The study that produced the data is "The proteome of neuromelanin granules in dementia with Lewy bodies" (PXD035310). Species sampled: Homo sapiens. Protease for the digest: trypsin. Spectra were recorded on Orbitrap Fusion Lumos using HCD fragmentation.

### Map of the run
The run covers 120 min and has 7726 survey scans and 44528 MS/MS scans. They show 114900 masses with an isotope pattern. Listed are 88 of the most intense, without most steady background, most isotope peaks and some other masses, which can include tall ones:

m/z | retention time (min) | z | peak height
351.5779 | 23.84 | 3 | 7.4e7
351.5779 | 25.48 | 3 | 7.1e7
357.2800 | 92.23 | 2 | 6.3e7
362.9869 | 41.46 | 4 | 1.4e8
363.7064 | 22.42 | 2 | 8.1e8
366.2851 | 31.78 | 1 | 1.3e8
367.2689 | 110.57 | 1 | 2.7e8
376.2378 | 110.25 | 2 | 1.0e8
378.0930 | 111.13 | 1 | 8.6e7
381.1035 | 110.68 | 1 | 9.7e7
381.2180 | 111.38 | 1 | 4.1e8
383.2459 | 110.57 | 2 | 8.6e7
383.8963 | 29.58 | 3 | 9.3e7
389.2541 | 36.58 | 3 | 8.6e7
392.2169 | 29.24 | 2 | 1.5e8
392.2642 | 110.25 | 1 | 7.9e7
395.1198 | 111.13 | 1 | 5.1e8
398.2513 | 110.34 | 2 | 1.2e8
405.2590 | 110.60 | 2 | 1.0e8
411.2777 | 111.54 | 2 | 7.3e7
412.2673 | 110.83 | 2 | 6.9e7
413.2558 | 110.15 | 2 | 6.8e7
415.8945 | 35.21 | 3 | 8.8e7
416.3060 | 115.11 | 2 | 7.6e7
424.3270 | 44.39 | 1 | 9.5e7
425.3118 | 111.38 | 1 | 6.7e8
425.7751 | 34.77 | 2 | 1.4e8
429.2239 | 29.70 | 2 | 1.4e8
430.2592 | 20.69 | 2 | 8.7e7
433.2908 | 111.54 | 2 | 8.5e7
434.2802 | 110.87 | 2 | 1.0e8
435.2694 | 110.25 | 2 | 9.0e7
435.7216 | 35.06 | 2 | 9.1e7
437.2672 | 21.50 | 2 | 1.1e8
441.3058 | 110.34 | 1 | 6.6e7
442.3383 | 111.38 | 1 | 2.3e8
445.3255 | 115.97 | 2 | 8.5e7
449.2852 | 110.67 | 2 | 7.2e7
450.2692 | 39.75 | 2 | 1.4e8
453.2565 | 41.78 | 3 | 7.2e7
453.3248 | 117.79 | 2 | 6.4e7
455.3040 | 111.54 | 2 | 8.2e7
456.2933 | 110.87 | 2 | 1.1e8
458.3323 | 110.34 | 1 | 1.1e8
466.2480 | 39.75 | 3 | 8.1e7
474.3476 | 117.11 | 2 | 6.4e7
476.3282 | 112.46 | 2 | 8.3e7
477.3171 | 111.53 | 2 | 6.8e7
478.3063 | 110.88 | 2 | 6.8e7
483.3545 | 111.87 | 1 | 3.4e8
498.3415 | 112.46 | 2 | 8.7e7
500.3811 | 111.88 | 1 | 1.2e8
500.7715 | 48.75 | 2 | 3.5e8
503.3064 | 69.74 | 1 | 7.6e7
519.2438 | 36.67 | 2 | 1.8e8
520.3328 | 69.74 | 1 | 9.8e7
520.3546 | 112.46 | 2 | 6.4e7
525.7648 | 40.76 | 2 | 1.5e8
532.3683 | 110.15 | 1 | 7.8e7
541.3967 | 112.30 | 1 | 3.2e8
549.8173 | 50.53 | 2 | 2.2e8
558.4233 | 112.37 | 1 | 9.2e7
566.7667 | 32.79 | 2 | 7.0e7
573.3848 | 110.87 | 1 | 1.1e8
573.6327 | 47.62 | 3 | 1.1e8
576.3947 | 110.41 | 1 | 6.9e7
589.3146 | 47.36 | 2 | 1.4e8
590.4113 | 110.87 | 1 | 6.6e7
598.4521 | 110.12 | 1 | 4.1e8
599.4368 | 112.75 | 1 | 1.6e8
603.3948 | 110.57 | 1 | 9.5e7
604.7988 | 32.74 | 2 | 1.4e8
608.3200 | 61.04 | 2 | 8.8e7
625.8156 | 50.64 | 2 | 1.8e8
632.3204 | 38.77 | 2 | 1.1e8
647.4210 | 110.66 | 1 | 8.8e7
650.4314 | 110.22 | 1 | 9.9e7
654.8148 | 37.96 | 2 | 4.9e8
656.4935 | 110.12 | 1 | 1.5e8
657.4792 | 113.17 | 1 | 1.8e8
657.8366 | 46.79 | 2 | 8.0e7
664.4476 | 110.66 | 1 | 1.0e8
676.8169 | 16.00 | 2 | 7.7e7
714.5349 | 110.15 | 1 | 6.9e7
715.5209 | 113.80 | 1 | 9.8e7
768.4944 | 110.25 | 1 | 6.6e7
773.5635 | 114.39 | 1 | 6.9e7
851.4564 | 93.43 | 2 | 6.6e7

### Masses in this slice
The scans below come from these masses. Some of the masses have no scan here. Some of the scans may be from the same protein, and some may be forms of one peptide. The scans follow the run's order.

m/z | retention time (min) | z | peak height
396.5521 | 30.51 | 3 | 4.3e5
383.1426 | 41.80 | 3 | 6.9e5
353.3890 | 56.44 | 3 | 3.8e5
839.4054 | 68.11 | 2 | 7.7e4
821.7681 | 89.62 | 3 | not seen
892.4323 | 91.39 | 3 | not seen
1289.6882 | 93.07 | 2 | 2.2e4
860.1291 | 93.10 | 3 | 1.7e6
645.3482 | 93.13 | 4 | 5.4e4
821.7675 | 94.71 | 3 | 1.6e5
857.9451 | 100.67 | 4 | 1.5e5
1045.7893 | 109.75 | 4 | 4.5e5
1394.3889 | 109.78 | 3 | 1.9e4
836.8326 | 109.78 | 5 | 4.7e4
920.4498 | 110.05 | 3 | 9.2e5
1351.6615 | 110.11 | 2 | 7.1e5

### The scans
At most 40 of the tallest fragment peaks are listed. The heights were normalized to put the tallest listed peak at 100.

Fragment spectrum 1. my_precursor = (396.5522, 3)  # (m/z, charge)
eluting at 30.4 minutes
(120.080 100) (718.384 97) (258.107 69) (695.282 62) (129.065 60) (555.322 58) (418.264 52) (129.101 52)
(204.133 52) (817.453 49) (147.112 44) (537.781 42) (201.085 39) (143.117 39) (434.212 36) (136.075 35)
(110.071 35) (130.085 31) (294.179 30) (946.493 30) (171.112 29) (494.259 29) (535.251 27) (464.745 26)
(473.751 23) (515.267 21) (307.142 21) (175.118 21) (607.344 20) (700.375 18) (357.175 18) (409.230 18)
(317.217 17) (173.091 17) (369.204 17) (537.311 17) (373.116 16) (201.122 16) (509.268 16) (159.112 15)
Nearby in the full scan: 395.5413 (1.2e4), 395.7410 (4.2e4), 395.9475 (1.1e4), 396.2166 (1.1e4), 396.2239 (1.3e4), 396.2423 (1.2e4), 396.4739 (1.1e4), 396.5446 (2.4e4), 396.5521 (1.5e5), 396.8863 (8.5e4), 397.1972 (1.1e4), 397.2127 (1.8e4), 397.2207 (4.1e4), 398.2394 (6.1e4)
Assignments: -
Rank 1: no reliable match

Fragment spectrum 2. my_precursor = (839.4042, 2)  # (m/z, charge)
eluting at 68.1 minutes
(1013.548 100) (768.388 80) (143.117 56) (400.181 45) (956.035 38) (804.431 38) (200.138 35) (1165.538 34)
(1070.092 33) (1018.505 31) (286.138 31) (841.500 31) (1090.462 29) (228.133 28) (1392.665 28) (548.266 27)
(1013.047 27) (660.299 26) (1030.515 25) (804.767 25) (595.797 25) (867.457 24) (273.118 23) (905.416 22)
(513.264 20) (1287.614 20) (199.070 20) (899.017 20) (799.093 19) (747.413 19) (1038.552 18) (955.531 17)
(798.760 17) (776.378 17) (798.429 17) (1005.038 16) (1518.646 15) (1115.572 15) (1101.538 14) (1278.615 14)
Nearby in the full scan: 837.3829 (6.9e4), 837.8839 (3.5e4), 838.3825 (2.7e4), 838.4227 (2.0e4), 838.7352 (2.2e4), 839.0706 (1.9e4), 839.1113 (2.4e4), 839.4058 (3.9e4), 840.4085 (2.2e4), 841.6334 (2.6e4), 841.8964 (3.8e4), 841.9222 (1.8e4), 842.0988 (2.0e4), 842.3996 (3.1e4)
Assignments: 548.266 [y5], 776.378 [y7 +LD], 905.416 [y8 +E], 1018.505 [y9 +L], 1165.538 [y10 +M[Oxidation]], 1278.615 [y11 +L], 1392.665 [y12 +N], 286.138 [b2 +[Carbamidomethyl]-LD], 400.181 [b3 +N], 513.264 [b4 +L], 660.299 [b5 +M[Oxidation]], 1101.538 [y10-CH4SO], 143.117 [a1]
Rank 1: [Carbamidomethyl]-LDNLM[Oxidation]LELDGTENK - more likely than not, 70%; LD[Carbamidomethyl]NLM[Oxidation]LELDGTENK - less likely, 5%
Localization is not certain.

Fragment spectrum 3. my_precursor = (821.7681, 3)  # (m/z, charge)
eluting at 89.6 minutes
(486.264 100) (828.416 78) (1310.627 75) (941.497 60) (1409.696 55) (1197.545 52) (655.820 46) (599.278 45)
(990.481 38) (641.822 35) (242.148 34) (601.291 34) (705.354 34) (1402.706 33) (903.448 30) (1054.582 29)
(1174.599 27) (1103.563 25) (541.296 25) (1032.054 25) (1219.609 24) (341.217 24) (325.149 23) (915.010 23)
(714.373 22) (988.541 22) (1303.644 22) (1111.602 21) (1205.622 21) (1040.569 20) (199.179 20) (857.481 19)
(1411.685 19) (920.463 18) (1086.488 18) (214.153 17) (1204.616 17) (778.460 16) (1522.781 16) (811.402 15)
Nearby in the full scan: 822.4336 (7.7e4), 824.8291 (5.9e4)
Assignments: 486.264 [y4], 601.291 [y5 +D], 714.373 [y6 +I], 828.416 [y7 +N], 941.497 [y8 +I], 1054.582 [y9 +L], 1197.545 [b11], 599.278 [b11 2+], 1310.627 [b12 +L], 655.820 [b12 2+], 1409.696 [b13 +V], 705.354 [b13 2+], 1522.781 [b14 +L], 341.217 [int LIN]
Rank 1: YALNHPDTVEGLVLINIDPNAK[Carbamidomethyl] - less likely, 25%

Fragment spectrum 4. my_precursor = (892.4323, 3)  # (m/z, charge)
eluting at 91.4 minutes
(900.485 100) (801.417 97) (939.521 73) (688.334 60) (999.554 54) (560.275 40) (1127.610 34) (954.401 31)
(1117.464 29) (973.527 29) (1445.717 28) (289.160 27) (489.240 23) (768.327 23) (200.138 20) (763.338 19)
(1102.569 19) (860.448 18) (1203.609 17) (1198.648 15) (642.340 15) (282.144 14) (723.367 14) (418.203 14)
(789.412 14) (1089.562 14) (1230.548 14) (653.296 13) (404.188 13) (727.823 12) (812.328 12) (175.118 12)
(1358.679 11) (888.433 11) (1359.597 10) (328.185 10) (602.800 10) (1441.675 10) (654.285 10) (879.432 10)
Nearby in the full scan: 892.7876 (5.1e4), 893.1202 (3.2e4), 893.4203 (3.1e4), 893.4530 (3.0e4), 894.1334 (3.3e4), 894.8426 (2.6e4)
Assignments: 175.118 [y1 +R], 289.160 [y2 +N], 404.188 [y3 +N[Deamidated]], 654.285 [y5 +SY], 768.327 [y6 +N], 954.401 [y7 +W], 1117.464 [y8 +Y], 1230.548 [y9 +L], 1359.597 [y10 +E], 1089.562 [b10], 1203.609 [b11 +N], 1445.717 [b13 +IE], 723.367 [b13 2+], 200.138 [a2]
Rank 1: NIITHAPNLDNIELYWNSYN[Deamidated]NR - more likely than not, 75%; NIITHAPNLDNIELYWN[Deamidated]SYNNR - less likely, 15%; NIITHAPNLDNIELYWNSYNN[Deamidated]R - less likely, 5%
Localization is not certain.

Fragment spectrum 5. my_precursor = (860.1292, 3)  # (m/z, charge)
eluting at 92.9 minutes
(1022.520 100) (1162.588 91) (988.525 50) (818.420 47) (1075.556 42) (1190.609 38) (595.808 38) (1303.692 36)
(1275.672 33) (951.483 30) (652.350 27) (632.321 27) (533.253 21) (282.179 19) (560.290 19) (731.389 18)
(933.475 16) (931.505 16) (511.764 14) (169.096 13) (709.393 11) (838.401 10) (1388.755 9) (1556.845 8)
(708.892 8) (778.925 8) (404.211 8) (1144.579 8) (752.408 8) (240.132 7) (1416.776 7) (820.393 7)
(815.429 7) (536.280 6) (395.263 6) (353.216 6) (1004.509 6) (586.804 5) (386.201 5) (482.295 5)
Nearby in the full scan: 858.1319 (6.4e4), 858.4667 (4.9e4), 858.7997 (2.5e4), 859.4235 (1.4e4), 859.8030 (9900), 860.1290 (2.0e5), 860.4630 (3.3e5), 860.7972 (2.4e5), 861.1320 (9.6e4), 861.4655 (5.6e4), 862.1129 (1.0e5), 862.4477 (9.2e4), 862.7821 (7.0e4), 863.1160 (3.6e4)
Assignments: 404.211 [y3 +QEK], 533.253 [y4 +E], 632.321 [y5 +V], 731.389 [y6 +V], 818.420 [y7 +S], 931.505 [y8 +L], 988.525 [y9 +G], 1075.556 [y10 +S], 1162.588 [y11 +S], 1275.672 [y12 +I], 1388.755 [y13 +L], 1556.845 [y15 +PA], 778.925 [y15 2+], 536.280 [b5], 838.401 [b8 +NST], 951.483 [b9 +I], 1022.520 [b10 +A], 511.764 [b10 2+], 560.290 [b11 2+ +P], 1190.609 [b12 +A], 595.808 [b12 2+], 1303.692 [b13 +L], 652.350 [b13 2+], 1416.776 [b14 +I], 708.892 [b14 2+], 752.408 [b15 2+ +S], 386.201 [y3-H2O], 1144.579 [y11-H2O], 820.393 [b8-H2O], 933.475 [b9-H2O], 1004.509 [b10-H2O], 586.804 [b12-H2O 2+], 815.429 [b17-H2O 2+], 169.096 [int AP], 240.132 [int APA], 282.179 [int IAP], 353.216 [int IAPA], 395.263 [int PALI], 482.295 [int PALIS], 709.393 [b14 2+ isotope]
Rank 1: AVDHINSTIAPALISSGLSVVEQEK - almost certain, 99%

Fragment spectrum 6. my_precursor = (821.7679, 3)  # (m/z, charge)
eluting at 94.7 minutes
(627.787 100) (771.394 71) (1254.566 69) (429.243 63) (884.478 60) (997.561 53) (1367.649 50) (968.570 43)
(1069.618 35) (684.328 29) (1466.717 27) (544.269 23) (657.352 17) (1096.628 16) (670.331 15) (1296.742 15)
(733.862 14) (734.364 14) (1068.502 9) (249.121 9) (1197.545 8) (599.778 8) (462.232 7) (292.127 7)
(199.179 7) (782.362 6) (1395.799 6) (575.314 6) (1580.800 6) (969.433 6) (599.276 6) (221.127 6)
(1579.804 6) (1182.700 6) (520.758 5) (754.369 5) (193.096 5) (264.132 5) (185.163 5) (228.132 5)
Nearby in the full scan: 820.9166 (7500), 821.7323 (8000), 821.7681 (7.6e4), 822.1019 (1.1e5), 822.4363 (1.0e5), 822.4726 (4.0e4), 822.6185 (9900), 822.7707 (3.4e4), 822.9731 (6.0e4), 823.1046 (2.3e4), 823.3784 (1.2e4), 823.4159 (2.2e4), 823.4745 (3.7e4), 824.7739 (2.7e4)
Assignments: 429.243 [y4], 544.269 [y5 +D], 657.352 [y6 +I], 771.394 [y7 +N], 884.478 [y8 +I], 997.561 [y9 +L], 1096.628 [y10 +V], 292.127 [b2 +[Carbamidomethyl]-YA], 969.433 [b8], 1068.502 [b9 +V], 1197.545 [b10 +E], 599.276 [b10 2+], 1254.566 [b11 +G], 627.787 [b11 2+], 1367.649 [b12 +L], 684.328 [b12 2+], 1466.717 [b13 +V], 733.862 [b13 2+], 1579.804 [b14 +L], 754.369 [y7-NH3], 193.096 [a1], 264.132 [a2], 228.132 [int LN], 599.778 [b10 2+ isotope], 734.364 [b13 2+ isotope], 1580.800 [b14 isotope]
Rank 1: [Carbamidomethyl]-YALNHPDTVEGLVLINIDPNAK - less likely, 35%; YALNH[Carbamidomethyl]PDTVEGLVLINIDPNAK - less likely, 25%; YALNHPD[Carbamidomethyl]TVEGLVLINIDPNAK - less likely, 10%
Localization is not certain.

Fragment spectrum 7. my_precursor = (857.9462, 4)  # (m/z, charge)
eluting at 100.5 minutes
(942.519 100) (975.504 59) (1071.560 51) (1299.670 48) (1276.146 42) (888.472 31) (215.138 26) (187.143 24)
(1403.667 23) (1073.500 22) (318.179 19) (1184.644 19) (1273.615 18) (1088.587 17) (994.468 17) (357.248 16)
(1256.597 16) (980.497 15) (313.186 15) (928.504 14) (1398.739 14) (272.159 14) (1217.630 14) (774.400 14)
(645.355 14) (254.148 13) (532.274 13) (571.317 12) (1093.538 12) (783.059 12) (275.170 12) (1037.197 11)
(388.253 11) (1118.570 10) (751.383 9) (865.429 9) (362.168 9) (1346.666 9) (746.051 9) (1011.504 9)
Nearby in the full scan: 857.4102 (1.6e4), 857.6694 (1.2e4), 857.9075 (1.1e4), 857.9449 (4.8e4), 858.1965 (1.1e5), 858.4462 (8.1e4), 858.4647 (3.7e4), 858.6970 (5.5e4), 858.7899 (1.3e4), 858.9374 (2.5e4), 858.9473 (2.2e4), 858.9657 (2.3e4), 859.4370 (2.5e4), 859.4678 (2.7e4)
Assignments: 275.170 [y2 +QK], 388.253 [y3 +I], 888.472 [y8], 975.504 [y9 +S], 1088.587 [y10 +L], 1217.630 [y11 +E], 1346.666 [y12 +E], 215.138 [b2 +LT], 272.159 [b3 +G], 1071.560 [y10-NH3], 254.148 [b3-H2O], 187.143 [a2]
Rank 1: LTGLTSSIPEMILGH[Carbamidomethyl]LFSQEELSGNSELIQK - less likely, 30%

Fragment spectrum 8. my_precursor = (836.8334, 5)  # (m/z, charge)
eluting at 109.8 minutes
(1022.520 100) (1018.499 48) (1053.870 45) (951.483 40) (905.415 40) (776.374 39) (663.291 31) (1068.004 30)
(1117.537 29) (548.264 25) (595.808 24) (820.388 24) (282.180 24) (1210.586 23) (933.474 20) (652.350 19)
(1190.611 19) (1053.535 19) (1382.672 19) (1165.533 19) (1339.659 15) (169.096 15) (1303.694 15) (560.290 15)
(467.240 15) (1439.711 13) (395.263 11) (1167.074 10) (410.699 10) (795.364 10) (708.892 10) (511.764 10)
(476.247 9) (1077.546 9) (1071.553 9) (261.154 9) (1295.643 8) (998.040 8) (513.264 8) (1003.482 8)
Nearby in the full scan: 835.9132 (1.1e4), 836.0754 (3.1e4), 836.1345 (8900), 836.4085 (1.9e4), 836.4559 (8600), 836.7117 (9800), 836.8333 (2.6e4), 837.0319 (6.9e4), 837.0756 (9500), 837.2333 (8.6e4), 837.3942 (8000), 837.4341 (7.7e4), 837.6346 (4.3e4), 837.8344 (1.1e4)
Relative to scan 5, the neutral mass is about 1601.76 Da heavier. Shared peaks include that scan's b10, b10 2+, b11 2+, b12, b12 2+, b13, b13 2+ and b14 2+.
Assignments: 261.154 [y2 +NK], 548.264 [y5 +GTE], 663.291 [y6 +D], 776.374 [y7 +L], 905.415 [y8 +E], 1018.499 [y9 +L], 1165.533 [y10 +M[Oxidation]], 1003.482 [y17 2+], 1068.004 [y18 2+ +E], 1117.537 [y19 2+ +V], 1167.074 [y20 2+ +V], 1210.586 [y21 2+ +S], 1295.643 [y23 2+ +GL], 1382.672 [y25 2+ +SS], 1053.535 [y29 3+], 951.483 [b9], 476.247 [b9 2+], 1022.520 [b10 +A], 511.764 [b10 2+], 560.290 [b11 2+ +P], 1190.611 [b12 +A], 595.808 [b12 2+], 1303.694 [b13 +L], 652.350 [b13 2+], 708.892 [b14 2+ +I], 820.388 [b8-H2O], 410.699 [b8-H2O 2+], 933.474 [b9-H2O], 467.240 [b9-H2O 2+], 169.096 [int AP], 282.180 [int IAP], 395.263 [int PALI], 1053.870 [y29 3+ isotope]
Rank 1: AVDHINSTIAPALISSGLSVVEQEKLDNLM[Oxidation]LELDGTENK - almost certain, 99%

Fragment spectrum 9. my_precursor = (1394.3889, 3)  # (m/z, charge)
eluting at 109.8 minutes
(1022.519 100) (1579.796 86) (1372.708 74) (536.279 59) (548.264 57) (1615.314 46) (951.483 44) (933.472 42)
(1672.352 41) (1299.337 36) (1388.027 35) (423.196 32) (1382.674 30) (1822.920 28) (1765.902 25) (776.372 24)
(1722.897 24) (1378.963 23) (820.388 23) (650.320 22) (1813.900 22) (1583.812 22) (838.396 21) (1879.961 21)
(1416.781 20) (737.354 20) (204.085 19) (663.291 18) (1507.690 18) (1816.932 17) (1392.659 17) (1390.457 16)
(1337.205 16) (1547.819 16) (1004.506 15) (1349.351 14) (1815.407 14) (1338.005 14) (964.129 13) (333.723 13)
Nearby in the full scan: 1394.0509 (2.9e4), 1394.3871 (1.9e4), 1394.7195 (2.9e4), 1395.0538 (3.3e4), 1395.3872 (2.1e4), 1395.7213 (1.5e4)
Assignments: 548.264 [y5], 663.291 [y6 +D], 776.372 [y7 +L], 1392.659 [y12], 1507.690 [y13 +D], 1382.674 [y25 2+], 1579.796 [y29 2+], 1615.314 [y30 2+ +A], 1765.902 [y33 2+ +STI], 1822.920 [y34 2+ +N], 423.196 [b4], 536.279 [b5 +I], 650.320 [b6 +N], 737.354 [b7 +S], 838.396 [b8 +T], 951.483 [b9 +I], 1022.519 [b10 +A], 1416.781 [b14], 1816.932 [b34 2+], 1813.900 [y34-H2O 2+], 820.388 [b8-H2O], 933.472 [b9-H2O], 1004.506 [b10-H2O], 1372.708 [parent-CH4SO 3+], 1388.027 [parent-H2O 3+]
Rank 1: AVDHINSTIAPALISSGLSVVEQEKLDNLM[Oxidation]LELDGTENK as its M+1 isotope - highly likely, 90%

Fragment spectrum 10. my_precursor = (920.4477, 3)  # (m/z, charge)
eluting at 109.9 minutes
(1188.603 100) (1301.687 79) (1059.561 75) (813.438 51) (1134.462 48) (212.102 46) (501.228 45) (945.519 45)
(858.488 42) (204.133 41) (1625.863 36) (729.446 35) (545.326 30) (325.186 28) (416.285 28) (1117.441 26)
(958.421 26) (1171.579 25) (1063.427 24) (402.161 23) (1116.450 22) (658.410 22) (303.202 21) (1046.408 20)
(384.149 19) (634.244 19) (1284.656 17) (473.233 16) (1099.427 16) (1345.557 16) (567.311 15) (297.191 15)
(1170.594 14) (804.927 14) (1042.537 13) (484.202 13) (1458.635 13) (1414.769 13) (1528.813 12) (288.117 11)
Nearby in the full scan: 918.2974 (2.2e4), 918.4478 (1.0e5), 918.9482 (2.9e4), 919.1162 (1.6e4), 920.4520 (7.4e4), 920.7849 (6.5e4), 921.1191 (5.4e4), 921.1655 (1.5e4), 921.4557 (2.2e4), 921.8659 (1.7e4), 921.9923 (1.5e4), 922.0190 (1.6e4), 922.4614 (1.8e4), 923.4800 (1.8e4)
Assignments: -
Rank 1: none found

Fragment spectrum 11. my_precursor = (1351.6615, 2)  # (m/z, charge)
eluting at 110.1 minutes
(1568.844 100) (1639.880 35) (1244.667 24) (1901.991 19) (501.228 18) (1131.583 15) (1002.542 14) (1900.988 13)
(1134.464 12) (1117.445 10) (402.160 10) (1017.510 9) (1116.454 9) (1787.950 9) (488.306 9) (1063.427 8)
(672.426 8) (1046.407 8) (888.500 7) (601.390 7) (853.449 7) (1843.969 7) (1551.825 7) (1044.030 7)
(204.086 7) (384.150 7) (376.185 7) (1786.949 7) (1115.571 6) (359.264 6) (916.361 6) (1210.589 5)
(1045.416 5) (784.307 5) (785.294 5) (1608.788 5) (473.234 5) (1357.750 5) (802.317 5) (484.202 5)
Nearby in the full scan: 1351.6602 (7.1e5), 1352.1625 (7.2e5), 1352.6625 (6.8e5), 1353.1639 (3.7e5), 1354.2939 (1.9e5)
Assignments: 359.264 [y3 +LVK], 488.306 [y4 +E], 601.390 [y5 +L], 672.426 [y6 +A], 888.500 [y8 +SE], 1002.542 [y9 +N], 1131.583 [y10 +E], 1244.667 [y11 +L], 1357.750 [y12 +I], 1568.844 [y14 +PN], 1639.880 [y15 +A], 1786.949 [y16 +F], 1843.969 [y17 +G], 1900.988 [y18 +G], 402.160 [b4], 501.228 [b5 +V], 802.317 [b8 +GDE], 916.361 [b10 +GG], 1063.427 [b11 +F], 1134.464 [b12 +A], 1551.825 [y14-NH3], 384.150 [b4-H2O], 484.202 [b5-NH3], 784.307 [b8-H2O], 785.294 [b8-NH3], 1045.416 [b11-H2O], 1046.407 [b11-NH3], 1116.454 [b12-H2O], 1117.445 [b12-NH3], 473.234 [a5], 1787.950 [y16 isotope], 1901.991 [y18 isotope]
Rank 1: DATNVGDEGGFAPNILENSEALELVK - almost certain, 99%

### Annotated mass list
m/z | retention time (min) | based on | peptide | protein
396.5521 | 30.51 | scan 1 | unknown | -
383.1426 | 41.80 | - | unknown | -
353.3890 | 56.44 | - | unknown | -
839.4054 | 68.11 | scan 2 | [Carbamidomethyl]-LDNLM[Oxidation]LELDGTENK (uncertain) | ENO2, if the peptide is right
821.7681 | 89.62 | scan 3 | YALNHPDTVEGLVLINIDPNAK[Carbamidomethyl] (only a guess) | NDRG2, if the peptide is right
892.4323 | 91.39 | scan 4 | NIITHAPNLDNIELYWNSYN[Deamidated]NR (site uncertain) | NDRG2
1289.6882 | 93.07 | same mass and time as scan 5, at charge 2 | AVDHINSTIAPALISSGLSVVEQEK | ENO2
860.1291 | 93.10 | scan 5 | AVDHINSTIAPALISSGLSVVEQEK | ENO2
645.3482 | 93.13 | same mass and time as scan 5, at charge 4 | AVDHINSTIAPALISSGLSVVEQEK | ENO2
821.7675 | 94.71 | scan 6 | [Carbamidomethyl]-YALNHPDTVEGLVLINIDPNAK (only a guess) | NDRG2, if the peptide is right
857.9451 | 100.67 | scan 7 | LTGLTSSIPEMILGH[Carbamidomethyl]LFSQEELSGNSELIQK (only a guess) | NDRG2, if the peptide is right
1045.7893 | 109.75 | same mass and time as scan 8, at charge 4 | AVDHINSTIAPALISSGLSVVEQEKLDNLM[Oxidation]LELDGTENK | ENO2
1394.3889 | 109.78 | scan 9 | AVDHINSTIAPALISSGLSVVEQEKLDNLM[Oxidation]LELDGTENK as its M+1 isotope | ENO2
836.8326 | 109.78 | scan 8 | AVDHINSTIAPALISSGLSVVEQEKLDNLM[Oxidation]LELDGTENK | ENO2
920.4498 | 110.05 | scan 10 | unknown | -
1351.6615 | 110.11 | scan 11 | DATNVGDEGGFAPNILENSEALELVK | ENO2

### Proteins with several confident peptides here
- Scans 5, 8, 9 and 11: 3 peptides of Gamma-enolase (ENO2, P09104). These scans cover residues 65-103 and 203-228 of its 434 residues. Scan 2 may belong here too.